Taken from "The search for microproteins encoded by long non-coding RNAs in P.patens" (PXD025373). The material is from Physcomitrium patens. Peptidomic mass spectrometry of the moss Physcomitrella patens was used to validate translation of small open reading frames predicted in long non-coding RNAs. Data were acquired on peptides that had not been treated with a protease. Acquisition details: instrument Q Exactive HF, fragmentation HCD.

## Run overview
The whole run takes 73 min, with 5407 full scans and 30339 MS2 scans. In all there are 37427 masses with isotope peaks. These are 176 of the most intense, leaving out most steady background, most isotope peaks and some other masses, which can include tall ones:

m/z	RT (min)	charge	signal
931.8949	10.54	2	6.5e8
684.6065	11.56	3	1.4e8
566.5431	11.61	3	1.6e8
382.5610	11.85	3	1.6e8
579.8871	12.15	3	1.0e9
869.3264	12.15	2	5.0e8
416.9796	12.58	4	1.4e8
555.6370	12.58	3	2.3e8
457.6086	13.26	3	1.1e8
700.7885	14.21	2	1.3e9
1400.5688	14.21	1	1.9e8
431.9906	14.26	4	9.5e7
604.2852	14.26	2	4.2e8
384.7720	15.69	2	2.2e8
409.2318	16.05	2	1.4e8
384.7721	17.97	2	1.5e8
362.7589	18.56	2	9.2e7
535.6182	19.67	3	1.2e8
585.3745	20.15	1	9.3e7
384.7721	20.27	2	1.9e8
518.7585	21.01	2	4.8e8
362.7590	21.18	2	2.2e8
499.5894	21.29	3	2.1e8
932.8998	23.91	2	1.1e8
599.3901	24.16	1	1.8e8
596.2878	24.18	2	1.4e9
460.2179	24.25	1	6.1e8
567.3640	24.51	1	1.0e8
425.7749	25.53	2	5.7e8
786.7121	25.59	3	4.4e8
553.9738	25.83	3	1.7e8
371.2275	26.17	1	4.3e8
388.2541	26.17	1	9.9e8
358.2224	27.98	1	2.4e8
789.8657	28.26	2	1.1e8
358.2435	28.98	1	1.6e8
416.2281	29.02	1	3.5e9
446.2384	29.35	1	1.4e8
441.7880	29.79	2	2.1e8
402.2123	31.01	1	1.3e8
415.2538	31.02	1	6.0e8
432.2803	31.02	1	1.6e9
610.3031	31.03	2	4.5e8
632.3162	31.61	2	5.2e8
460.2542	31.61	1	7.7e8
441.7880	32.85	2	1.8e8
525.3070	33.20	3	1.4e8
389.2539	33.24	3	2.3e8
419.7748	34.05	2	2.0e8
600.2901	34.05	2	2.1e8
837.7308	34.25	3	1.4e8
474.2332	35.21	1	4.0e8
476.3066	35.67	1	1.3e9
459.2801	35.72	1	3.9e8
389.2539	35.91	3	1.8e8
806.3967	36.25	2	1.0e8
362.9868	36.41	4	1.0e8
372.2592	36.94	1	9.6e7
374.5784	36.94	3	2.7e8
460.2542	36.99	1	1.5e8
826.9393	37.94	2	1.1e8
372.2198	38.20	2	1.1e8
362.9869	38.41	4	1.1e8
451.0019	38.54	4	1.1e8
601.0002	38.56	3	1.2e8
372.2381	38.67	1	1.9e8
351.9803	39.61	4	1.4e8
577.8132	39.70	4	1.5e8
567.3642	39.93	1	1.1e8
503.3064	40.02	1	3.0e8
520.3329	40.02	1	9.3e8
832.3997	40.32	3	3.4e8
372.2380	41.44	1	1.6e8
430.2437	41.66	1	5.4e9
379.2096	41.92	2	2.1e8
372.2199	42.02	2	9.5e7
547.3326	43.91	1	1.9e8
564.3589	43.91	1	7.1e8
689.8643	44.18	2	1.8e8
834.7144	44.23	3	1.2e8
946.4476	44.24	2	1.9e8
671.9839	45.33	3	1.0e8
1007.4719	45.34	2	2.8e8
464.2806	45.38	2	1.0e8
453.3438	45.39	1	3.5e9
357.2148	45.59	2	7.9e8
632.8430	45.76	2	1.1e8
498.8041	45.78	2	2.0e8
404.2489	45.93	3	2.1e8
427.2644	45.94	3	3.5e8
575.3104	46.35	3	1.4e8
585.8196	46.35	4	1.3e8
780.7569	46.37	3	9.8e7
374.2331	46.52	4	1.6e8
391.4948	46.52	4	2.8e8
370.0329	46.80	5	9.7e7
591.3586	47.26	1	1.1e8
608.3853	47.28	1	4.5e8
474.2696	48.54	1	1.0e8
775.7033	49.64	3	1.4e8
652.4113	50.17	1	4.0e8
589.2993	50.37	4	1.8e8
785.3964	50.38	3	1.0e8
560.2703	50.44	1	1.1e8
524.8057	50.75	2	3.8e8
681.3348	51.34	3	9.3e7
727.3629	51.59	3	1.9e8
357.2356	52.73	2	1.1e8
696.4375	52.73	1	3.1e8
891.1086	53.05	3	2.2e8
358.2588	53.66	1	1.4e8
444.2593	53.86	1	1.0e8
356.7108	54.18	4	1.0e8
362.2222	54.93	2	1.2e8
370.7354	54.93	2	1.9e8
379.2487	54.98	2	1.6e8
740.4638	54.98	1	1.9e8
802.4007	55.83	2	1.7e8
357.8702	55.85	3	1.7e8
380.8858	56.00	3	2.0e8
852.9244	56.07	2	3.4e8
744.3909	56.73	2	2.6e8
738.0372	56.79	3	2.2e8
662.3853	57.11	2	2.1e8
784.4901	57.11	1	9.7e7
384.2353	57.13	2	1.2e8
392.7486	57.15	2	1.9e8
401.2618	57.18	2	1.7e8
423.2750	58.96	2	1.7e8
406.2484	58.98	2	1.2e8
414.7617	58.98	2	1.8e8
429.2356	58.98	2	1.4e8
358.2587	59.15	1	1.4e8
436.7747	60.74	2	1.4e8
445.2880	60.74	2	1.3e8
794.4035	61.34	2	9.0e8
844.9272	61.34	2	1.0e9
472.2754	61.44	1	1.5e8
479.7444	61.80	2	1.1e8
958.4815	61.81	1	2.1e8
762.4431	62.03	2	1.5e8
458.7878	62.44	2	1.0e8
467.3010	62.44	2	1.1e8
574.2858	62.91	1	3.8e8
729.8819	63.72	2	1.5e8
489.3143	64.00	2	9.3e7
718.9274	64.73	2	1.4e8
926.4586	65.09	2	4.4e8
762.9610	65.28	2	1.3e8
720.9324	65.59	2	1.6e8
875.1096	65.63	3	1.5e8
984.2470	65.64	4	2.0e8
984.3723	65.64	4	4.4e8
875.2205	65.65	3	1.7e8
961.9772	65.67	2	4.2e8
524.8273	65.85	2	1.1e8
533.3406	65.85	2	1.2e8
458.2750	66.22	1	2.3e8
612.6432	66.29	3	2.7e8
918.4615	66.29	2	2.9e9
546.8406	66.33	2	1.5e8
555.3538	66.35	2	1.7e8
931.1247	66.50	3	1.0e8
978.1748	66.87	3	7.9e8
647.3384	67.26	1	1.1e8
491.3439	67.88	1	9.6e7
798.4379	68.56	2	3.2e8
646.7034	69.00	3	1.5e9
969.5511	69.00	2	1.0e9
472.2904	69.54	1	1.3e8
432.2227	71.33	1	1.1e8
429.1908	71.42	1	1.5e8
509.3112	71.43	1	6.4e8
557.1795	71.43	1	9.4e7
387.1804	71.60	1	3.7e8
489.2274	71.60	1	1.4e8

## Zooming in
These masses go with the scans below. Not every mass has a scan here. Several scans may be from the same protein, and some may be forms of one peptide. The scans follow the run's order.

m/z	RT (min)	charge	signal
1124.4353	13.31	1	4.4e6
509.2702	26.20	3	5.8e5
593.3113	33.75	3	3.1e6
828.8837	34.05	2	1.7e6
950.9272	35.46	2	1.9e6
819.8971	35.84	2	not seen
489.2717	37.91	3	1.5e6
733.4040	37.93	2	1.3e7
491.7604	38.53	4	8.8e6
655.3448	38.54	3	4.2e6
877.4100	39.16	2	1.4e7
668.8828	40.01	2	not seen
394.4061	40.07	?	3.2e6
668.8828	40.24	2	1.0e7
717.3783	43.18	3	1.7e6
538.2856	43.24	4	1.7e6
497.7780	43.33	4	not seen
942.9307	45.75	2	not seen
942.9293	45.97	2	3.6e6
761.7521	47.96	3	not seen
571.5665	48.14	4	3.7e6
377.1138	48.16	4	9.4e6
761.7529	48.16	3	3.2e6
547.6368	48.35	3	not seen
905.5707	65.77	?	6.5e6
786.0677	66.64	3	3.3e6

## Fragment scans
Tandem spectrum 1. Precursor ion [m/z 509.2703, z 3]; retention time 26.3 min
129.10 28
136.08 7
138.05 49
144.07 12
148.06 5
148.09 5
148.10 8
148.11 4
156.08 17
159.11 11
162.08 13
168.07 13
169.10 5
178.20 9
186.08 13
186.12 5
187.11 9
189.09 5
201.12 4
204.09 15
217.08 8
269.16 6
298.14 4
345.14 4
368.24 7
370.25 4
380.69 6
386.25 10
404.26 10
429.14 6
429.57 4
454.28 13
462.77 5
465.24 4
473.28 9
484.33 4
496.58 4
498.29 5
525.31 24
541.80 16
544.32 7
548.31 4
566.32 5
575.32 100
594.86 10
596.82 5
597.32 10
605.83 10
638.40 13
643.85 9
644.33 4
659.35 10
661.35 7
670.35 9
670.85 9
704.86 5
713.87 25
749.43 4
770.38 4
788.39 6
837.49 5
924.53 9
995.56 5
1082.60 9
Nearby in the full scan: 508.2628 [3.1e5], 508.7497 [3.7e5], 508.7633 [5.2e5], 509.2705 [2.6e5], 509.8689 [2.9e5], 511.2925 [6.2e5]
Peak identities: {"y1+ +H": 156.08, "y2+ +I": 269.16, "y4+ +GK": 454.28, "y5+ +A": 525.31, "y6+ +L": 638.40, "y8+ +AQ": 837.49, "y9+ +S": 924.53, "y9++": 462.77, "y10+ +A": 995.56, "y10++": 498.29, "y11+ +S": 1082.60, "y11++": 541.80, "y12++ +Q": 605.83, "y13++ +E": 670.35, "y14++ +S": 713.87, "b2+ +VS": 187.11, "y7-NH3+": 749.43, "y12-H2O++": 596.82, "y12-NH3++": 597.32, "y13-H2O++": 661.35, "y14-H2O++": 704.86, "b2-H2O+": 169.10, "b3-H2O+": 298.14, "a2+": 159.11, "internal-SEQ": 345.14, "internal-LAGK": 370.25, "y13++ M+1": 670.85}
Assignment: VSEQSASAQLAGKIH, probability 99%

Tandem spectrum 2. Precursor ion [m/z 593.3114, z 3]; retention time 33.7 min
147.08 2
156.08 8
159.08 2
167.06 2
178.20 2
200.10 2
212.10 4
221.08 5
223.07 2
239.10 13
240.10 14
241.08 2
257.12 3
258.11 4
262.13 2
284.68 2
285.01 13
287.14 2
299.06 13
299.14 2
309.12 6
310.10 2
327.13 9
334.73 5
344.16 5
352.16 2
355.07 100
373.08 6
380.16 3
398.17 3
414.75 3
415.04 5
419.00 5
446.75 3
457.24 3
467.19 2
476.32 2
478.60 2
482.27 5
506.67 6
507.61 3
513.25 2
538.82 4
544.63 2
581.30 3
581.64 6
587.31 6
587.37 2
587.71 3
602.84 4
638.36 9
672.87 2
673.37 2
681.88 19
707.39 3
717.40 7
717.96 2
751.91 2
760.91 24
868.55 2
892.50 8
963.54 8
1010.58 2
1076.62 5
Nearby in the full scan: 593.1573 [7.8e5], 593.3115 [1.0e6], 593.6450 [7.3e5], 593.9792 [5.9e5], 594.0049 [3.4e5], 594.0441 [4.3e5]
Peak identities: {"y1+ +H": 156.08, "y2+ +T": 257.12, "y3+ +S": 344.16, "y4+ +L": 457.24, "y6+ +IH": 707.39, "y8+ +GK": 892.50, "y8++": 446.75, "y9+ +A": 963.54, "y9++": 482.27, "y10+ +L": 1076.62, "y10++": 538.82, "y11++ +Q": 602.84, "y12++ +A": 638.36, "y13++ +S": 681.88, "y14++ +A": 717.40, "y14+++": 478.60, "y15++ +S": 760.91, "y15+++": 507.61, "b2+ +EQ": 258.11, "y13-H2O++": 672.87, "y13-NH3++": 673.37, "y15-H2O++": 751.91, "b2-H2O+": 240.10, "b2-NH3+": 241.08, "b3-H2O+": 327.13, "b4-H2O+": 398.17, "p-H2O+++": 587.31, "internal-SA": 159.08, "internal-AQ": 200.10, "internal-QSA": 287.14}
Assignment: EQSASAQLAGKIHLSTH, probability 99%

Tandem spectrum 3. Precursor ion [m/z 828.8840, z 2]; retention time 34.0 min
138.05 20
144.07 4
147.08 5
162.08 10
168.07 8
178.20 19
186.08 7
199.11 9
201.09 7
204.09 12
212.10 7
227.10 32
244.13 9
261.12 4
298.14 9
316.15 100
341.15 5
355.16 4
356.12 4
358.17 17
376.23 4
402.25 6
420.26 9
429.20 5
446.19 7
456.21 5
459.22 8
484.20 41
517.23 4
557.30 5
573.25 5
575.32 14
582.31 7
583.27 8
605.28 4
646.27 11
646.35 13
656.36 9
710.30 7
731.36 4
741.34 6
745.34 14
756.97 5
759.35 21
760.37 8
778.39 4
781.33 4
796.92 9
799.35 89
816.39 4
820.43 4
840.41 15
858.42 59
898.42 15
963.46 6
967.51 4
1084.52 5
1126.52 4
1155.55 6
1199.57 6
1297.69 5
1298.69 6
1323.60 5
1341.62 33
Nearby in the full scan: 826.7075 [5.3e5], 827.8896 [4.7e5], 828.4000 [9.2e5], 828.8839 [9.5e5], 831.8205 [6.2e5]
Peak identities: {"y3+ +PEA": 316.15, "y6+ +AGE": 573.25, "y8+ +PE": 799.35, "y9+ +V": 898.42, "b4+": 446.19, "b5+ +A": 517.23, "b6+ +E": 646.27, "b7+ +I": 759.35, "b8+ +V": 858.42, "b10+ +PE": 1084.52, "b11+ +A": 1155.55, "b13+ +GE": 1341.62, "y2-H2O+": 201.09, "y3-H2O+": 298.14, "y5-H2O+": 484.20, "y8-H2O+": 781.33, "b7-H2O+": 741.34, "b8-H2O+": 840.41, "b13-H2O+": 1323.60, "a7+": 731.36, "internal-PE-CO": 199.11, "internal-PE": 227.10, "internal-KD": 244.13, "internal-PEAG": 355.16, "internal-DAEI": 429.20}
Assignment: DSKDAEIVPEAGEPEA, probability 99%

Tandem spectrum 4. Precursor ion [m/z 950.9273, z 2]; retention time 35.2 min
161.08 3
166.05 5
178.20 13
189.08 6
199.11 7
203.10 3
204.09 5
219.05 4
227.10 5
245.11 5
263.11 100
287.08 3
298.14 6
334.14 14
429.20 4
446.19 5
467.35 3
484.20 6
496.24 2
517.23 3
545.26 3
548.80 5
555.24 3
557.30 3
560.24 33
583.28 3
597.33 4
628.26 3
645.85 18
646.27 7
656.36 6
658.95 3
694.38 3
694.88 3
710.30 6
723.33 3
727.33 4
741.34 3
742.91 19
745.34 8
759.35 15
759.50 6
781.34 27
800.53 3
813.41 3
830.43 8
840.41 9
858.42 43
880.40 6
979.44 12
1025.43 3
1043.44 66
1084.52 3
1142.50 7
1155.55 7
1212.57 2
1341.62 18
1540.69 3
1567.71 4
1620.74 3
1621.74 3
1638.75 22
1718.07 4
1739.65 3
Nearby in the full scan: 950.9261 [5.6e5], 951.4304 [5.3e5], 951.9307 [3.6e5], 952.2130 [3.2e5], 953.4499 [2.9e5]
Compared with scan 3, this peptide measures about 244.09 Da heavier. Recurring here: that scan's b4+, b5+, b6+, b7+, b8+, b10+, b11+ and b13+. Moved by the same mass: that scan's y3+ to 560.24 (y5+ here), y8+ to 1043.44 (y10+ here), y9+ to 1142.50 (y11+ here).
Peak identities: {"y1+ +M[Oxidation]": 166.05, "y2+ +P": 263.11, "y3+ +A": 334.14, "y5+ +PE": 560.24, "y10+": 1043.44, "y11+ +V": 1142.50, "b4+": 446.19, "b5+ +A": 517.23, "b6+ +E": 646.27, "b7+ +I": 759.35, "b8+ +V": 858.42, "b10+ +PE": 1084.52, "b11+ +A": 1155.55, "b12+ +G": 1212.57, "b13+ +E": 1341.62, "b15+ +PE": 1567.71, "b16+ +A": 1638.75, "y2-CH4SO+": 199.11, "y5-CH4SO+": 496.24, "y10-CH4SO+": 979.44, "y10-H2O+": 1025.43, "b6-H2O+": 628.26, "b7-H2O+": 741.34, "b8-H2O+": 840.41, "b16-H2O+": 1620.74, "b16-NH3+": 1621.74, "a8+": 830.43, "internal-PE": 227.10, "internal-PEA": 298.14, "internal-DAEI": 429.20, "internal-PEAGE": 484.20}
Assignment: DSKDAEIVPEAGEPEAPM[Oxidation], probability 99%

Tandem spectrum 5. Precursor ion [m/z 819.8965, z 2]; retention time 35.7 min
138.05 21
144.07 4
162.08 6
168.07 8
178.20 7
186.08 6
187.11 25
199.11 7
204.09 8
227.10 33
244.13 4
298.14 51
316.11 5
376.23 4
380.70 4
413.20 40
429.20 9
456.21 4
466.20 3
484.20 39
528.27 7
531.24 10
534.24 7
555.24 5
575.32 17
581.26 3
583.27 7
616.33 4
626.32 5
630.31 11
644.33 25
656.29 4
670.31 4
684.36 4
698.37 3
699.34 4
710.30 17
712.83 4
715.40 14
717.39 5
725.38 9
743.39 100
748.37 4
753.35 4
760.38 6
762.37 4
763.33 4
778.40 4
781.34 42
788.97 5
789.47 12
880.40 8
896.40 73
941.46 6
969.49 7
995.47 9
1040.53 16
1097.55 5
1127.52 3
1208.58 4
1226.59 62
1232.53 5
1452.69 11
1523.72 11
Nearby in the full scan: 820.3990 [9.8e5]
Peak identities: {"y2+ +AP": 187.11, "y4+ +PE": 413.20, "y7+ +AGE": 670.31, "y9+ +PE": 896.40, "y10+ +V": 995.47, "b5+": 531.24, "b6+ +I": 644.33, "b7+ +V": 743.39, "b9+ +PE": 969.49, "b10+ +A": 1040.53, "b11+ +G": 1097.55, "b12+ +E": 1226.59, "b14+ +PE": 1452.69, "b15+ +A": 1523.72, "y3-H2O+": 298.14, "y6-H2O+": 581.26, "y8-H2O+": 781.34, "b2-NH3+": 199.11, "b6-H2O+": 626.32, "b7-H2O+": 725.38, "b12-H2O+": 1208.58, "a6+": 616.33, "a7+": 715.40, "internal-PE": 227.10, "internal-KD": 244.13, "internal-DAE": 316.11, "internal-DAEI": 429.20, "internal-PEAGE": 484.20}
Assignment: SKDAEIVPEAGEPEAP, probability 99%

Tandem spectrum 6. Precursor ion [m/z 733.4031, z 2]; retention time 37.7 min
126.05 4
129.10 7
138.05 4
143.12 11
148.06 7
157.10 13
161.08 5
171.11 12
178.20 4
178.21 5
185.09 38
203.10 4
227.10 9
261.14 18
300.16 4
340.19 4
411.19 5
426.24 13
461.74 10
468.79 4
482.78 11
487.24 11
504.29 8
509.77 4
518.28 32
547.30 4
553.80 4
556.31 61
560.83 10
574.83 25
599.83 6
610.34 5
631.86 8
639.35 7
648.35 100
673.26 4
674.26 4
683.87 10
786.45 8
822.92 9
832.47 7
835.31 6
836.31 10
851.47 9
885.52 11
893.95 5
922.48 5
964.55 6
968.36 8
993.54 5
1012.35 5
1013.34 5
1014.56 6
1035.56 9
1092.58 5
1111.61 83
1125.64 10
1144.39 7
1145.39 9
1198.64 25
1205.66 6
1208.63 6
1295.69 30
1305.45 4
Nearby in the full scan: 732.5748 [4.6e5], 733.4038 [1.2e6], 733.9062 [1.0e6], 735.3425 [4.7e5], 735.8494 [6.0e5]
Peak identities: {"y1+ +E": 148.06, "y2+ +L": 261.14, "y6+": 786.45, "y7+ +V": 885.52, "y8+ +E": 1014.56, "y9+ +P": 1111.61, "y9++": 556.31, "y10+ +S": 1198.64, "y10++": 599.83, "y11+ +P": 1295.69, "y11++": 648.35, "y12++ +A": 683.87, "b2+ +VA": 171.11, "b10+": 1092.58, "b11+ +L": 1205.66, "y9-H2O++": 547.30, "y11-H2O++": 639.35, "a2+": 143.12, "internal-PS-CO": 157.10, "internal-PS": 185.09, "internal-PE": 227.10, "internal-PSPE": 411.19}
Assignment: VAPSPEVRQQLLE, probability 99%

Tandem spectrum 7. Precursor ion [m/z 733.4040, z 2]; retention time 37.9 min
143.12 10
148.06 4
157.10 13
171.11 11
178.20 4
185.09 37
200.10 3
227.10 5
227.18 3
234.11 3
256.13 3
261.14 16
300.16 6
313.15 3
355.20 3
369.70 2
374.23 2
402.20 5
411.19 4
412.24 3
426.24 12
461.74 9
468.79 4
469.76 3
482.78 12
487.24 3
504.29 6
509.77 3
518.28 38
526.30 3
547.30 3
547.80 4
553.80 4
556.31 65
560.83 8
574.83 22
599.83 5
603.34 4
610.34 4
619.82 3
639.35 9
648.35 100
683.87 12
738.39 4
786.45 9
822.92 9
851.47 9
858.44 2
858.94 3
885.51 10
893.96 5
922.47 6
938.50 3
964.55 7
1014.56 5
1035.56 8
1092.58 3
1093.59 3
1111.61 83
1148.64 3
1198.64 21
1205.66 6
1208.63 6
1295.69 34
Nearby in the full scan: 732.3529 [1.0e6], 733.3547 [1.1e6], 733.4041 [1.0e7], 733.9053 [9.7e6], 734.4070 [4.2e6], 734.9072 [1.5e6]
Same precursor as scan 6 and at about the same time. The peaks in common include scan 6's y8+, y9+, y9++, y10+, y10++, y11+, y11++ and y12++.
Peak identities: {"y1+ +E": 148.06, "y2+ +L": 261.14, "y3+ +L": 374.23, "y6+ +RQQ": 786.45, "y7+ +V": 885.51, "y8+ +E": 1014.56, "y9+ +P": 1111.61, "y9++": 556.31, "y10+ +S": 1198.64, "y10++": 599.83, "y11+ +P": 1295.69, "y11++": 648.35, "y12++ +A": 683.87, "b2+ +VA": 171.11, "b4+ +PS": 355.20, "b10+": 1092.58, "b11+ +L": 1205.66, "b11++": 603.34, "y9-H2O+": 1093.59, "y9-H2O++": 547.30, "y9-NH3++": 547.80, "y11-H2O++": 639.35, "a2+": 143.12, "internal-PS-CO": 157.10, "internal-PS": 185.09, "internal-PE": 227.10, "internal-LL": 227.18, "internal-APS": 256.13, "internal-PSPE": 411.19, "internal-PEVRQQ": 738.39}
Assignment: VAPSPEVRQQLLE, probability 99%

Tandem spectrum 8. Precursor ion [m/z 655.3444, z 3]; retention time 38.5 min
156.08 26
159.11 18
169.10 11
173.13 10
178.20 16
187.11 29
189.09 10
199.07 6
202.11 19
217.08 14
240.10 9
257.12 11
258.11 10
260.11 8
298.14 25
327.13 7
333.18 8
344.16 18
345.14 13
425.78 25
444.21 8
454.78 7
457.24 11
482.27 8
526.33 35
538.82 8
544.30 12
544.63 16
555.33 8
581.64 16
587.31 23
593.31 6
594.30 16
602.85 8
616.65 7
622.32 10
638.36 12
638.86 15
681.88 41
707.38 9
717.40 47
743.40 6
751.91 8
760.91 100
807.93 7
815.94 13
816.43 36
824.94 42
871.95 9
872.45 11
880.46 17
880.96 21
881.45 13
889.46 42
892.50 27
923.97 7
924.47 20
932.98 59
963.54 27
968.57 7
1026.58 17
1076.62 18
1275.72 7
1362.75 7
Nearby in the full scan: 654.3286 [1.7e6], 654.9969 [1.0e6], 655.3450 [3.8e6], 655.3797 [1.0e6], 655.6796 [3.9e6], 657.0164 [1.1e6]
Relative to scan 2, the neutral mass is about 186.10 Da heavier. Shared peaks include scan 2's y9++, y10+, y10++, y11++, y12++, y13++, y14++ and y15++. Shifted by that mass: that scan's b2+ to 444.21 (b4+ here).
Peak identities: {"y1+ +H": 156.08, "y2+ +T": 257.12, "y3+ +S": 344.16, "y4+ +L": 457.24, "y5+ +H": 594.30, "y6+ +I": 707.38, "y8+ +GK": 892.50, "y9+ +A": 963.54, "y9++": 482.27, "y10+ +L": 1076.62, "y10++": 538.82, "y11++ +Q": 602.85, "y12+ +A": 1275.72, "y12++": 638.36, "y13+ +S": 1362.75, "y13++": 681.88, "y14++ +A": 717.40, "y15++ +S": 760.91, "y16++ +Q": 824.94, "y17++ +E": 889.46, "y17+++": 593.31, "y18++ +S": 932.98, "y18+++": 622.32, "b2+ +VS": 187.11, "b4+ +EQ": 444.21, "y15-H2O++": 751.91, "y16-H2O++": 815.94, "y16-NH3++": 816.43, "y17-H2O++": 880.46, "y17-NH3++": 880.96, "y18-H2O++": 923.97, "y18-NH3++": 924.47, "b2-H2O+": 169.10, "b3-H2O+": 298.14, "a2+": 159.11, "internal-ST": 189.09, "internal-SE-H2O": 199.07, "internal-SE": 217.08, "internal-EQ-H2O": 240.10, "internal-EQ": 258.11, "internal-SEQ-H2O": 327.13, "internal-SEQ": 345.14, "y12++ M+1": 638.86}
Assignment: VSEQSASAQLAGKIHLSTH, probability 99%

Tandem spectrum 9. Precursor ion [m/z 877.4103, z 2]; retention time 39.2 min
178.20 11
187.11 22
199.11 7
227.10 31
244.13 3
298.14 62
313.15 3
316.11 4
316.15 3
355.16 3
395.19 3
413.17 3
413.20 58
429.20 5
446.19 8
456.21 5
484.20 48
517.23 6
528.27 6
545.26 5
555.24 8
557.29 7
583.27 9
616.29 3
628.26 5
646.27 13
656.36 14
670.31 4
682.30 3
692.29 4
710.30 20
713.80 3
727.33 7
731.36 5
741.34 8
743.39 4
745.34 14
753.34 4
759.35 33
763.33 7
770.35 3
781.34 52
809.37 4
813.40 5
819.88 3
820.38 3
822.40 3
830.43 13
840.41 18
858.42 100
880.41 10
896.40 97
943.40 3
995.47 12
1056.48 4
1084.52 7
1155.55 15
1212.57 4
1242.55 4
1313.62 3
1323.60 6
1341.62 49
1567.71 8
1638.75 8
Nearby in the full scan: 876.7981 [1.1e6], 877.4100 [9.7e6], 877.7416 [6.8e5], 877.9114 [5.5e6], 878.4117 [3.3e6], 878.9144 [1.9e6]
Compared with scan 3, the neutral mass is about 97.05 Da heavier. The peaks in common include that scan's b4+, b5+, b6+, b7+, b8+, b10+, b11+ and b13+. Moved by the same mass: that scan's y3+ to 413.20 (y4+ here), y6+ to 670.31 (y7+ here), y8+ to 896.40 (y9+ here), y9+ to 995.47 (y10+ here).
Peak identities: {"y2+ +AP": 187.11, "y3+ +E": 316.15, "y4+ +P": 413.20, "y7+ +AGE": 670.31, "y9+ +PE": 896.40, "y10+ +V": 995.47, "b4+": 446.19, "b5+ +A": 517.23, "b6+ +E": 646.27, "b7+ +I": 759.35, "b8+ +V": 858.42, "b10+ +PE": 1084.52, "b11+ +A": 1155.55, "b12+ +G": 1212.57, "b13+ +E": 1341.62, "b15+ +PE": 1567.71, "b16+ +A": 1638.75, "b16++": 819.88, "y3-H2O+": 298.14, "y4-H2O+": 395.19, "y8-H2O+": 781.34, "b3-H2O+": 313.15, "b6-H2O+": 628.26, "b7-H2O+": 741.34, "b8-H2O+": 840.41, "b13-H2O+": 1323.60, "a7+": 731.36, "a8+": 830.43, "a13+": 1313.62, "internal-PE-CO": 199.11, "internal-PE": 227.10, "internal-KD": 244.13, "internal-DAE": 316.11, "internal-PEAG": 355.16, "internal-DAEI": 429.20, "internal-PEAGE": 484.20, "b16++ M+1": 820.38}
Assignment: DSKDAEIVPEAGEPEAP, probability 99%

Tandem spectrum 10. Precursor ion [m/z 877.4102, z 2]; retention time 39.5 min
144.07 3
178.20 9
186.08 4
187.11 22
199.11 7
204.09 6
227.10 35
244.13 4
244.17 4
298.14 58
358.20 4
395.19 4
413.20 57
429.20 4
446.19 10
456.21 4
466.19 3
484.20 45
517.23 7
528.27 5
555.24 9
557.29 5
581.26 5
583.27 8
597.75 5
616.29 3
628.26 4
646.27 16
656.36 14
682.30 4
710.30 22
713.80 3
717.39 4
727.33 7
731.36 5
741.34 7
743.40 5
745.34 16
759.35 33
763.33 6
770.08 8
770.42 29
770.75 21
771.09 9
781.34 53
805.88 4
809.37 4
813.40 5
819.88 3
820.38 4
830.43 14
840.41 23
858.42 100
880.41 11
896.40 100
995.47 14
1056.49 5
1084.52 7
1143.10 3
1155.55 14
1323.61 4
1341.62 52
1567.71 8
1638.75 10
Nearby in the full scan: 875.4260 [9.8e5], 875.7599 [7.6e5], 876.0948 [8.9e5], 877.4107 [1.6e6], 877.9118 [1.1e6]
The same precursor as scan 9 and at about the same time. Recurring here: that scan's b13+, b15+, b16+, b16++, y2+, y4+, y9+ and y10+.
Peak identities: {"y2+ +AP": 187.11, "y4+ +PE": 413.20, "y9+": 896.40, "y10+ +V": 995.47, "b4+": 446.19, "b5+ +A": 517.23, "b6+ +E": 646.27, "b7+ +I": 759.35, "b8+ +V": 858.42, "b10+ +PE": 1084.52, "b11+ +A": 1155.55, "b13+ +GE": 1341.62, "b15+ +PE": 1567.71, "b16+ +A": 1638.75, "b16++": 819.88, "y3-H2O+": 298.14, "y4-H2O+": 395.19, "y6-H2O+": 581.26, "y8-H2O+": 781.34, "b6-H2O+": 628.26, "b7-H2O+": 741.34, "b8-H2O+": 840.41, "b13-H2O+": 1323.61, "a7+": 731.36, "a8+": 830.43, "internal-PE-CO": 199.11, "internal-PE": 227.10, "internal-KD": 244.13, "internal-DAEI": 429.20, "internal-PEAGE": 484.20, "b16++ M+1": 820.38}
Assignment: DSKDAEIVPEAGEPEAP, probability 99%

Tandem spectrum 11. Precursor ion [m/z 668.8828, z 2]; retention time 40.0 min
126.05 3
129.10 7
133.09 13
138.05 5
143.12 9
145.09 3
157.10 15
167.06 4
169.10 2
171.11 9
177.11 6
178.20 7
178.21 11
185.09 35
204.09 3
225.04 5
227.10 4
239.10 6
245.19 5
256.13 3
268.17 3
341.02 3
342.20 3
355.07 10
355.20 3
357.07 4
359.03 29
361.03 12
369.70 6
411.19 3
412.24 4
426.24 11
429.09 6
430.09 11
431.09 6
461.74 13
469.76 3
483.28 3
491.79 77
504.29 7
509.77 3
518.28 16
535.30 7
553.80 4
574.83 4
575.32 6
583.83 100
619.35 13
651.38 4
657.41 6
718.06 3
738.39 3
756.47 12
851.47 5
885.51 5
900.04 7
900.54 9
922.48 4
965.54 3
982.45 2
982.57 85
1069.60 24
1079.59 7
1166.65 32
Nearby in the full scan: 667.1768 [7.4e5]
Against scan 6, this peptide measures about 129.04 Da lighter. Shared peaks include that scan's b2+. Moved by the same mass, divided by the ion's charge: that scan's y6+ to 657.41 (y5+ here), y7+ to 756.47 (y6+ here), y8+ to 885.51 (y7+ here), y9+ to 982.57 (y8+ here), y9++ to 491.79 (y8++ here).
Peak identities: {"y2+ +LL": 245.19, "y5+ +RQQ": 657.41, "y6+ +V": 756.47, "y7+ +E": 885.51, "y8+ +P": 982.57, "y8++": 491.79, "y9+ +S": 1069.60, "y9++": 535.30, "y10+ +P": 1166.65, "y10++": 583.83, "y11++ +A": 619.35, "b2+ +VA": 171.11, "b3+ +P": 268.17, "b4+ +S": 355.20, "y8-NH3+": 965.54, "y8-NH3++": 483.28, "y10-H2O++": 574.83, "y10-NH3++": 575.32, "a2+": 143.12, "internal-PS-CO": 157.10, "internal-AP": 169.10, "internal-PS": 185.09, "internal-PE": 227.10, "internal-APS": 256.13, "internal-PSPE": 411.19, "internal-PEVRQQ": 738.39}
Assignment: VAPSPEVRQQLL, probability 99%

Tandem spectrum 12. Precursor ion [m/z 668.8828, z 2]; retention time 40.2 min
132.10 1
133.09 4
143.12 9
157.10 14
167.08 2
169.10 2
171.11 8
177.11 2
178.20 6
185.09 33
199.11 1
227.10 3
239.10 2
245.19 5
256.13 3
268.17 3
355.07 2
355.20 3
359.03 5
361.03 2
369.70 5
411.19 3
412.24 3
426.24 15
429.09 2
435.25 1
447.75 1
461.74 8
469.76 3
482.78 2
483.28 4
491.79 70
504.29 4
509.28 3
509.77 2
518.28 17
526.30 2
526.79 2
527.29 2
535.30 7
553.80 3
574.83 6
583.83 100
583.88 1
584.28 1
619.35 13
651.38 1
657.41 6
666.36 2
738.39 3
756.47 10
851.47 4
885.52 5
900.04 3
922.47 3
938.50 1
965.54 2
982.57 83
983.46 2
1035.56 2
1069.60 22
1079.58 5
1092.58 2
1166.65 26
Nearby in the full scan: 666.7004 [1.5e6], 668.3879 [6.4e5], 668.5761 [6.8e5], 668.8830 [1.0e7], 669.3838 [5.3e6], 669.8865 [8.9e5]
Same precursor as scan 11 and at about the same time. Shared peaks include scan 11's y7+, y8+, y8++, y9+, y9++, y10+, y10++ and y11++.
Peak identities: {"y1+ +L": 132.10, "y2+ +L": 245.19, "y5+ +RQQ": 657.41, "y6+ +V": 756.47, "y7+ +E": 885.52, "y8+ +P": 982.57, "y8++": 491.79, "y9+ +S": 1069.60, "y9++": 535.30, "y10+ +P": 1166.65, "y10++": 583.83, "y11++ +A": 619.35, "b2+ +VA": 171.11, "b3+ +P": 268.17, "b4+ +S": 355.20, "b10+": 1092.58, "y8-NH3+": 965.54, "y8-H2O++": 482.78, "y8-NH3++": 483.28, "y9-H2O++": 526.30, "y9-NH3++": 526.79, "y10-H2O++": 574.83, "a2+": 143.12, "internal-PS-CO": 157.10, "internal-PS-H2O": 167.08, "internal-AP": 169.10, "internal-PS": 185.09, "internal-PE-CO": 199.11, "internal-PE": 227.10, "internal-APS": 256.13, "internal-PSPE": 411.19, "internal-PSPEVR": 666.36, "internal-PEVRQQ": 738.39, "y9-NH3++ M+1": 527.29}
Assignment: VAPSPEVRQQLL, probability 99%

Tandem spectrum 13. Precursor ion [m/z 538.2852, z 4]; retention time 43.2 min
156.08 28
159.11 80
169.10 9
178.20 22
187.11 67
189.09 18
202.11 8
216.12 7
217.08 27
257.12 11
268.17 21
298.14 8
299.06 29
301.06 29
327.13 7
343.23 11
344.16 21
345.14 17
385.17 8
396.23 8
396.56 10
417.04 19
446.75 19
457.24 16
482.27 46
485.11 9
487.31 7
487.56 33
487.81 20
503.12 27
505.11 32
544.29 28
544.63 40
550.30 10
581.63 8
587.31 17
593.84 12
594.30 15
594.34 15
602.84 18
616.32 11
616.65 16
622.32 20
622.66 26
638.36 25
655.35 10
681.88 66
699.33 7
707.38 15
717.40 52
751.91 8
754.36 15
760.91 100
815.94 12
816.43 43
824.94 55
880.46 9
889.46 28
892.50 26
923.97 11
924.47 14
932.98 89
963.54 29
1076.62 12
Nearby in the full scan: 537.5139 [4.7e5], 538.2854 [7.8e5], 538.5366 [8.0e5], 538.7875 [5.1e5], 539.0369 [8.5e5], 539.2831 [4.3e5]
Compared with scan 8, this peptide measures about 186.10 Da heavier. Recurring here: that scan's y12++, y13++, y14++, y15++, y16++, y17++, y18++ and y18+++. Shifted by that mass, divided by the ion's charge: scan 8's y17+++ to 655.35 (y19+++ here).
Peak identities: {"y1+ +H": 156.08, "y2+ +T": 257.12, "y3+ +S": 344.16, "y4+ +L": 457.24, "y5+ +H": 594.30, "y6+ +I": 707.38, "y8+ +GK": 892.50, "y8++": 446.75, "y9+ +A": 963.54, "y9++": 482.27, "y10+ +L": 1076.62, "y11++ +Q": 602.84, "y12++ +A": 638.36, "y13++ +S": 681.88, "y14++ +A": 717.40, "y15++ +S": 760.91, "y16++ +Q": 824.94, "y16+++": 550.30, "y17++ +E": 889.46, "y18++ +S": 932.98, "y18+++": 622.32, "y19+++ +V": 655.35, "b2+ +VS": 187.11, "y11-H2O++": 593.84, "y11-NH3++": 594.34, "y15-H2O++": 751.91, "y16-H2O++": 815.94, "y16-NH3++": 816.43, "y17-H2O++": 880.46, "y18-H2O++": 923.97, "y18-NH3++": 924.47, "b2-H2O+": 169.10, "b3-H2O+": 268.17, "b7-H2O+": 699.33, "a2+": 159.11, "internal-ST": 189.09, "internal-SE": 217.08, "internal-SEQ-H2O": 327.13, "internal-SEQ": 345.14, "y18+++ M+1": 622.66}
Assignment: VSVSEQSASAQLAGKIHLSTH, probability 99%

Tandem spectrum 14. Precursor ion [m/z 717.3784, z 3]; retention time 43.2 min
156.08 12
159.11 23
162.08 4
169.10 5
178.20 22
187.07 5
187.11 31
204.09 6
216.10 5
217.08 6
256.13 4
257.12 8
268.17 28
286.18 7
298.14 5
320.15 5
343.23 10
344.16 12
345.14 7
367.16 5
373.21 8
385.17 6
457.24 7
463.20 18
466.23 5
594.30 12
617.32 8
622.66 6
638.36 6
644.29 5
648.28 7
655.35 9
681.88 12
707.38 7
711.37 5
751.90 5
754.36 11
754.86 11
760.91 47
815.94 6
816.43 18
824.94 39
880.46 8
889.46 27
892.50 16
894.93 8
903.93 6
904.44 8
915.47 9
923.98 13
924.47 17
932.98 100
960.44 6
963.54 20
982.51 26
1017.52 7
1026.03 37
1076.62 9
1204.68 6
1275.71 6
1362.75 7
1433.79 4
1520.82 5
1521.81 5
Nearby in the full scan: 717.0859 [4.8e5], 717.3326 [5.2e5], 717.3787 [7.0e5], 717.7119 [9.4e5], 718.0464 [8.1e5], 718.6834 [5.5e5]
Same neutral mass as scan 13, in a different charge state and at about the same time. Shared peaks include scan 13's y10+, y12++, y13++, y15++, y16++, y17++, y18++ and y19+++.
Peak identities: {"y1+ +H": 156.08, "y2+ +T": 257.12, "y3+ +S": 344.16, "y4+ +L": 457.24, "y5+ +H": 594.30, "y6+ +I": 707.38, "y8+ +GK": 892.50, "y9+ +A": 963.54, "y10+ +L": 1076.62, "y11+ +Q": 1204.68, "y12+ +A": 1275.71, "y12++": 638.36, "y13+ +S": 1362.75, "y13++": 681.88, "y14+ +A": 1433.79, "y15+ +S": 1520.82, "y15++": 760.91, "y16++ +Q": 824.94, "y17++ +E": 889.46, "y18++ +S": 932.98, "y19++ +V": 982.51, "y19+++": 655.35, "y20++ +S": 1026.03, "b2+ +VS": 187.11, "b3+ +V": 286.18, "b4+ +S": 373.21, "y15-H2O++": 751.90, "y16-H2O++": 815.94, "y16-NH3++": 816.43, "y17-H2O++": 880.46, "y18-H2O++": 923.98, "y18-NH3++": 924.47, "y20-NH3++": 1017.52, "b2-H2O+": 169.10, "b3-H2O+": 268.17, "a2+": 159.11, "p-H2O+++": 711.37, "internal-QS": 216.10, "internal-SE": 217.08, "internal-SEQ": 345.14, "y15+ M+1": 1521.81}
Assignment: VSVSEQSASAQLAGKIHLSTH, probability 99%

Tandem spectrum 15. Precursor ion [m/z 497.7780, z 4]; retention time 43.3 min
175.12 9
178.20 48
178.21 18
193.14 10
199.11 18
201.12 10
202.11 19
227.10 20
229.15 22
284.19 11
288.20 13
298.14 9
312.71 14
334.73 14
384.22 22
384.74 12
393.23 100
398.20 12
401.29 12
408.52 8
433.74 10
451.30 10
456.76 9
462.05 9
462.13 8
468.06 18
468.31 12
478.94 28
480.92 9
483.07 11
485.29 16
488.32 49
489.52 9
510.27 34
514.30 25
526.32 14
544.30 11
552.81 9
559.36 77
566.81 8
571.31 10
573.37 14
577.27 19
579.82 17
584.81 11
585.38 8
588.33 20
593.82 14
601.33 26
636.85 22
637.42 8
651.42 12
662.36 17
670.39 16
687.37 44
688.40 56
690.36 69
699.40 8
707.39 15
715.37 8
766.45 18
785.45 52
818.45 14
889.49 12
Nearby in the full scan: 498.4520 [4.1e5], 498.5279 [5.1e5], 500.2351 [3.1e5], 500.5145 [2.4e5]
Peak identities: {"y1+ +R": 175.12, "y2+ +L": 288.20, "y3+ +I": 401.29, "y4+ +S": 488.32, "y5+ +A": 559.36, "y6+ +E": 688.40, "y7+ +P": 785.45, "y7++": 393.23, "y9++ +LA": 485.29, "b4+": 577.27, "b5+ +I": 690.36, "b6+ +K": 818.45, "b8++ +NS": 510.27, "b9++ +L": 566.81, "b12++ +APE": 715.37, "y6-H2O+": 670.39, "y7-H2O++": 384.22, "b10-NH3++": 593.82, "a5+": 662.36, "internal-PE-CO": 199.11, "internal-SL": 201.12, "internal-PE": 227.10, "internal-APE": 298.14}
Assignment: RYEQIKNSLAPEASILR, probability 99%

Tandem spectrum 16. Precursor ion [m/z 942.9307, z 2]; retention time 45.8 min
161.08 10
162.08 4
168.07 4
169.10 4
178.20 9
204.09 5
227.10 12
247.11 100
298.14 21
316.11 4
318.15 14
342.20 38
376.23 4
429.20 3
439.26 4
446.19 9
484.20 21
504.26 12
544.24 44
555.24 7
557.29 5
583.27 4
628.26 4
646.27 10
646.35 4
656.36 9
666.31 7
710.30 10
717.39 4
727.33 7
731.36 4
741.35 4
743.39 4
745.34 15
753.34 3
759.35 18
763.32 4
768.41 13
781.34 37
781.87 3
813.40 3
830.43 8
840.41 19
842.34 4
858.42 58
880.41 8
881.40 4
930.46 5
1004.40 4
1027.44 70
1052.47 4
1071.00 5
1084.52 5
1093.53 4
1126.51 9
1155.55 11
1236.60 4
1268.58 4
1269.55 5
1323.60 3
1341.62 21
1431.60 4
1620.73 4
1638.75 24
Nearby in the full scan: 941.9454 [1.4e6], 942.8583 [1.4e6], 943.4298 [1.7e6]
Relative to scan 4, the neutral mass is about 15.99 Da lighter. Shared peaks include scan 4's b4+, b6+, b7+, b8+, b10+, b11+, b13+ and b16+. Shifted by that mass: that scan's y2+ to 247.11, y3+ to 318.15, y5+ to 544.24, y10+ to 1027.44, y11+ to 1126.51.
Peak identities: {"y2+ +PM": 247.11, "y3+ +A": 318.15, "y5+ +PE": 544.24, "y10+": 1027.44, "y11+ +V": 1126.51, "b4+": 446.19, "b6+ +AE": 646.27, "b7+ +I": 759.35, "b8+ +V": 858.42, "b10+ +PE": 1084.52, "b11+ +A": 1155.55, "b13+ +GE": 1341.62, "b16+ +PEA": 1638.75, "b6-H2O+": 628.26, "b7-H2O+": 741.35, "b8-H2O+": 840.41, "b13-H2O+": 1323.60, "b16-H2O+": 1620.73, "a7+": 731.36, "a8+": 830.43, "internal-AP": 169.10, "internal-PE": 227.10, "internal-PEA": 298.14, "internal-DAE": 316.11, "internal-EIV": 342.20, "internal-DAEI": 429.20, "internal-EIVP": 439.26, "internal-PEAGE": 484.20}
Assignment: DSKDAEIVPEAGEPEAPM, probability 99%

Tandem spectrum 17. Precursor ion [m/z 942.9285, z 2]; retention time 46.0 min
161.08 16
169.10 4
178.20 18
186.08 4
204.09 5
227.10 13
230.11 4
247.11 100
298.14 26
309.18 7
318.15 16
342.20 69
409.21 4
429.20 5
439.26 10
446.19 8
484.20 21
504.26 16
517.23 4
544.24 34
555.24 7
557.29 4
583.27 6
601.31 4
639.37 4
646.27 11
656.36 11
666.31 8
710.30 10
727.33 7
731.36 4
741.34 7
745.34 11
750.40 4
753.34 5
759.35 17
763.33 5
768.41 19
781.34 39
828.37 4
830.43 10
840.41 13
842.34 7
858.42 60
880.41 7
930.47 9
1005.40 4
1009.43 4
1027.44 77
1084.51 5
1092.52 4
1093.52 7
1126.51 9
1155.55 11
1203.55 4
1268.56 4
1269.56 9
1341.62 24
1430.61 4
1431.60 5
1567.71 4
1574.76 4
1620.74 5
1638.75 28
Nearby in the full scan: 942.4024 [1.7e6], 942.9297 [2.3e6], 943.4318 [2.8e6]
The same precursor as scan 16 and at about the same time. Shared peaks include that scan's b11+, b13+, b16+, y2+, y3+, y5+, y10+ and y11+.
Peak identities: {"y2+ +PM": 247.11, "y3+ +A": 318.15, "y5+ +PE": 544.24, "y10+": 1027.44, "y11+ +V": 1126.51, "b4+": 446.19, "b5+ +A": 517.23, "b6+ +E": 646.27, "b7+ +I": 759.35, "b8+ +V": 858.42, "b10+ +PE": 1084.51, "b11+ +A": 1155.55, "b13+ +GE": 1341.62, "b15+ +PE": 1567.71, "b16+ +A": 1638.75, "y10-H2O+": 1009.43, "b7-H2O+": 741.34, "b8-H2O+": 840.41, "b16-H2O+": 1620.74, "a7+": 731.36, "a8+": 830.43, "internal-AP": 169.10, "internal-PE": 227.10, "internal-PEA": 298.14, "internal-EIV": 342.20, "internal-DAEI": 429.20, "internal-EIVP": 439.26, "internal-PEAGE": 484.20}
Assignment: DSKDAEIVPEAGEPEAPM, probability 99%

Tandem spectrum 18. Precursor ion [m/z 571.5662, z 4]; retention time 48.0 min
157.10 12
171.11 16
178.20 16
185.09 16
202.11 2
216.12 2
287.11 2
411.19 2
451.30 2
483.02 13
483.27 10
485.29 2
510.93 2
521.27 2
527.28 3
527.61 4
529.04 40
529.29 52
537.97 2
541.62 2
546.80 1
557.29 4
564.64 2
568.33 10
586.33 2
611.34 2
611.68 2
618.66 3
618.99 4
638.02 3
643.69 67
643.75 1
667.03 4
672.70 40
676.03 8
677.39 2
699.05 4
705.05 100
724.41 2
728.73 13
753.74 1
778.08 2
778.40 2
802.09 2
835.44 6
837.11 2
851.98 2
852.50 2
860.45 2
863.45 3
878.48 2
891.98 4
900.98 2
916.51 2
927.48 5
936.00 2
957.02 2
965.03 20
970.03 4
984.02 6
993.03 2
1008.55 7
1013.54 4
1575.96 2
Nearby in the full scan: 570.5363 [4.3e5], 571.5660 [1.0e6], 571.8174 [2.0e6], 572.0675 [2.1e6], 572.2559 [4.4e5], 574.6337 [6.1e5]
Compared with scan 7, the neutral mass is about 817.44 Da heavier. Recurring here: that scan's b2+. Shifted by that mass, divided by the ion's charge: scan 7's y9++ to 965.03 (y15++ here), y10++ to 1008.55 (y16++ here).
Peak identities: {"y11+++": 483.27, "y13++ +VR": 851.98, "y13+++": 568.33, "y14++ +E": 916.51, "y14+++": 611.34, "y15++ +P": 965.03, "y15+++": 643.69, "y16++ +S": 1008.55, "y16+++": 672.70, "y17+++ +P": 705.05, "y17++++": 529.04, "y18+++ +A": 728.73, "y18++++": 546.80, "b2+ +VA": 171.11, "internal-PS-CO": 157.10, "internal-PS": 185.09, "internal-PSPE": 411.19, "y17++++ M+1": 529.29, "y14+++ M+1": 611.68}
Assignment: VAPSPEVRQQLLERYEQIK, probability 99%

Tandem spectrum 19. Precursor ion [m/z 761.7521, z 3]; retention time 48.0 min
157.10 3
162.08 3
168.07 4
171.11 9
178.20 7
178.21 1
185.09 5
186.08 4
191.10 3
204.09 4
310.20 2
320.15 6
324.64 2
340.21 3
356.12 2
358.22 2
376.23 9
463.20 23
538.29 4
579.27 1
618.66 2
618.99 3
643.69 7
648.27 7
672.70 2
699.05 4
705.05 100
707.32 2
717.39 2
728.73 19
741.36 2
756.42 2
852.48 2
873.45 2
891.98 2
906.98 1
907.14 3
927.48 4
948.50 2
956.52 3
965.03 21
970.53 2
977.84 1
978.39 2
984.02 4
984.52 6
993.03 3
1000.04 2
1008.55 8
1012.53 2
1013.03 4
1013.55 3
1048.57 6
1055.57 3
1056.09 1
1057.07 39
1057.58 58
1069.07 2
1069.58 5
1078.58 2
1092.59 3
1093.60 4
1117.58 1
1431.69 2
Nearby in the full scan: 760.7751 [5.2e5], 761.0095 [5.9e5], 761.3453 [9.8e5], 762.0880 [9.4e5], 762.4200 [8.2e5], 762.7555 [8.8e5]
Same neutral mass as scan 18, at another charge and at about the same time. The peaks in common include that scan's b2+, y15++, y16++, y16+++, y17+++ and y18+++.
Peak identities: {"y8+": 1078.58, "y15++": 965.03, "y16++ +S": 1008.55, "y16+++": 672.70, "y17++ +P": 1057.07, "y17+++": 705.05, "y18+++ +A": 728.73, "b2+ +VA": 171.11, "b16++": 948.50, "b17++ +Q": 1012.53, "b18++ +I": 1069.07, "y15-NH3++": 956.52, "y16-NH3++": 1000.04, "y17-NH3++": 1048.57, "b10-NH3++": 538.29, "b17++ M+1": 1013.03, "y17++ M+1": 1057.58, "b18++ M+1": 1069.58}
Assignment: VAPSPEVRQQLLERYEQIK, probability 90%

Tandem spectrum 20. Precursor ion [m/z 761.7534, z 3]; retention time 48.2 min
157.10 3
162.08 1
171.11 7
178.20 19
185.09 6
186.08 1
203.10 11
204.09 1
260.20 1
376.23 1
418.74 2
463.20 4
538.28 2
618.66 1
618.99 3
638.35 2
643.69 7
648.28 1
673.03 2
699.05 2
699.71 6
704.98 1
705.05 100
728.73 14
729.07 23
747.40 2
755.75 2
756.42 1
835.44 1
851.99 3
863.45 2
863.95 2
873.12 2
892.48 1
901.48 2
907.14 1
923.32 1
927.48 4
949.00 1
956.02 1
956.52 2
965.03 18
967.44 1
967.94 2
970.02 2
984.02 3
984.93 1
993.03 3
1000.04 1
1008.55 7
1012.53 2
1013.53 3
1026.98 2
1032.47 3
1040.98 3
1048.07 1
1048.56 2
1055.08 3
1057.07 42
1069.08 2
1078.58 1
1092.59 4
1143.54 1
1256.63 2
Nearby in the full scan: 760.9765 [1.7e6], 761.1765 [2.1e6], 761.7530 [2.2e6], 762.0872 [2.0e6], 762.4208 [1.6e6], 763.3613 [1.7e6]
Same neutral mass as scan 18, in a different charge state and at about the same time. Shared peaks include scan 18's b2+, y13++, y15++, y16++, y17+++ and y18+++.
Peak identities: {"y2+ +IK": 260.20, "y8+": 1078.58, "y13++": 851.99, "y15++ +PE": 965.03, "y16++ +S": 1008.55, "y17++ +P": 1057.07, "y17+++": 705.05, "y18+++ +A": 728.73, "b2+ +VA": 171.11, "b8++": 418.74, "b17++": 1012.53, "b18++ +I": 1069.08, "y15-H2O++": 956.02, "y15-NH3++": 956.52, "y16-NH3++": 1000.04, "y17-H2O++": 1048.07, "y17-NH3++": 1048.56, "b10-NH3++": 538.28, "p-H2O+++": 755.75, "y18+++ M+1": 729.07}
Assignment: VAPSPEVRQQLLERYEQIK, probability 99%

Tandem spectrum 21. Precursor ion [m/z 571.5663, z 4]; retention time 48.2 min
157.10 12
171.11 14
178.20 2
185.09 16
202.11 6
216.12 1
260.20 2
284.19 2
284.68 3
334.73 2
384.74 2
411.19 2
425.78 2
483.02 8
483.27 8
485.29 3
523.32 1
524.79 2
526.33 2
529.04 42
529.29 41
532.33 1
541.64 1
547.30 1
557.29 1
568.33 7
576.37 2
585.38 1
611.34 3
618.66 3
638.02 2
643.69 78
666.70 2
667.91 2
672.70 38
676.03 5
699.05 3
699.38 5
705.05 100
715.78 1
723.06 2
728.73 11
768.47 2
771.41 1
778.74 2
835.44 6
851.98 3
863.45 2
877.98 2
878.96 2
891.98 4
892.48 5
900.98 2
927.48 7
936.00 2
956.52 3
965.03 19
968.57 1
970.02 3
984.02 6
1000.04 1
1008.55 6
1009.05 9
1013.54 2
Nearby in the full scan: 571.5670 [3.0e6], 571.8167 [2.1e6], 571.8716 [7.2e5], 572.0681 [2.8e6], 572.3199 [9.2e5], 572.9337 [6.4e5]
Same precursor as scan 18 and at about the same time. Shared peaks include that scan's y14+++, y15++, y15+++, y16++, y16+++, y17+++, y17++++ and y18+++.
Peak identities: {"y2+ +IK": 260.20, "y11+++": 483.27, "y13++ +VR": 851.98, "y13+++": 568.33, "y14+++ +E": 611.34, "y15++ +P": 965.03, "y15+++": 643.69, "y16++ +S": 1008.55, "y16+++": 672.70, "y17+++ +P": 705.05, "y17++++": 529.04, "y18+++ +A": 728.73, "b2+ +VA": 171.11, "y15-NH3++": 956.52, "y16-NH3++": 1000.04, "internal-PS-CO": 157.10, "internal-PS": 185.09, "internal-PSPE": 411.19, "y17++++ M+1": 529.29, "y16++ M+1": 1009.05}
Assignment: VAPSPEVRQQLLERYEQIK, probability 90%

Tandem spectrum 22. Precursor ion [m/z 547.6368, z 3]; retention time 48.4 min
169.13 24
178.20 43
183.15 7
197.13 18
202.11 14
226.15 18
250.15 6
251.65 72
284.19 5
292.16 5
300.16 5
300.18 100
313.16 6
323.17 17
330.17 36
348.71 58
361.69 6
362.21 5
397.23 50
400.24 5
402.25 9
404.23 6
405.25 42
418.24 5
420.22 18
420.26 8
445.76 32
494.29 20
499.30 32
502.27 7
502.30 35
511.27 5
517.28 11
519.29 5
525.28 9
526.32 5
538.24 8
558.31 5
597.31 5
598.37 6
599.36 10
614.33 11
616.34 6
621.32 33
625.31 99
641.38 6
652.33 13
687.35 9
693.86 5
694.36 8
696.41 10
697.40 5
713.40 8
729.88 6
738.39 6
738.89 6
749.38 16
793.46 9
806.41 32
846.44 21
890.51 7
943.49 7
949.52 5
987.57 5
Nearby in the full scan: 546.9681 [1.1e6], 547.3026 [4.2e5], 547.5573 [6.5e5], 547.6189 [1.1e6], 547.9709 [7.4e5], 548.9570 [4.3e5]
Peak identities: {"b4+": 405.25, "b5+ +P": 502.30, "b6+ +P": 599.36, "b7+ +P": 696.41, "b8+ +P": 793.46, "b9+ +P": 890.51, "b10+ +P": 987.57}
Assignment: PPLPPPPPPPPPSPLGS, probability 90%

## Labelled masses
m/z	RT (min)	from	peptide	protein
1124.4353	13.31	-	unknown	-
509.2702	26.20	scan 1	VSEQSASAQLAGKIH	Peptidase M6-like domain-containing protein (A9TDY7)
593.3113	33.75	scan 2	EQSASAQLAGKIHLSTH	Peptidase M6-like domain-containing protein (A9TDY7)
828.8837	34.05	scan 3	DSKDAEIVPEAGEPEA	Uncharacterized protein (A0A2K1IR35)
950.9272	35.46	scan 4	DSKDAEIVPEAGEPEAPM[Oxidation]	Uncharacterized protein (A0A2K1IR35)
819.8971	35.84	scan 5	SKDAEIVPEAGEPEAP	Uncharacterized protein (A0A2K1IR35)
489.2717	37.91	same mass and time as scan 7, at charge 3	VAPSPEVRQQLLE	Peptidase M6-like domain-containing protein (A9TDY7)
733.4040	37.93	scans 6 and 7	VAPSPEVRQQLLE	Peptidase M6-like domain-containing protein (A9TDY7)
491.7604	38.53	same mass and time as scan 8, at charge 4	VSEQSASAQLAGKIHLSTH	Peptidase M6-like domain-containing protein (A9TDY7)
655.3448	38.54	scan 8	VSEQSASAQLAGKIHLSTH	Peptidase M6-like domain-containing protein (A9TDY7)
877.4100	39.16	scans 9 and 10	DSKDAEIVPEAGEPEAP	Uncharacterized protein (A0A2K1IR35)
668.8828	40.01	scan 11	VAPSPEVRQQLL	Peptidase M6-like domain-containing protein (A9TDY7)
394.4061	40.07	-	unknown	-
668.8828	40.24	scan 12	VAPSPEVRQQLL	Peptidase M6-like domain-containing protein (A9TDY7)
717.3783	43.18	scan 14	VSVSEQSASAQLAGKIHLSTH	Peptidase M6-like domain-containing protein (A9TDY7)
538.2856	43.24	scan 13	VSVSEQSASAQLAGKIHLSTH	Peptidase M6-like domain-containing protein (A9TDY7)
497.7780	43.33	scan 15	RYEQIKNSLAPEASILR	Peptidase M6-like domain-containing protein (A9TDY7)
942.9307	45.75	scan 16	DSKDAEIVPEAGEPEAPM	Uncharacterized protein (A0A2K1IR35)
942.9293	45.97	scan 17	DSKDAEIVPEAGEPEAPM	Uncharacterized protein (A0A2K1IR35)
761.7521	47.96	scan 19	VAPSPEVRQQLLERYEQIK	Peptidase M6-like domain-containing protein (A9TDY7)
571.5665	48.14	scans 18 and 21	VAPSPEVRQQLLERYEQIK	Peptidase M6-like domain-containing protein (A9TDY7)
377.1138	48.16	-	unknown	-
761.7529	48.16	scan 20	VAPSPEVRQQLLERYEQIK	Peptidase M6-like domain-containing protein (A9TDY7)
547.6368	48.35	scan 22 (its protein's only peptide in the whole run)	PPLPPPPPPPPPSPLGS	Formin-like protein (A0A2K1K7X6) (rests on one peptide)
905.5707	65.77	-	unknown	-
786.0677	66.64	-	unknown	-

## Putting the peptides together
- Scans 1, 2, 6, 7, 8, 11, 12, 13, 14, 15, 18, 19, 20 and 21: 8 peptides of Peptidase M6-like domain-containing protein (LOC112292752, A9TDY7). These scans cover residues 16-45 and 451-471 of its 471 residues.
- Scans 3, 4, 5, 9, 10, 16 and 17: 4 peptides of Uncharacterized protein (LOC112274277, A0A2K1IR35). These scans cover residues 3006-3023 of its 3761 residues.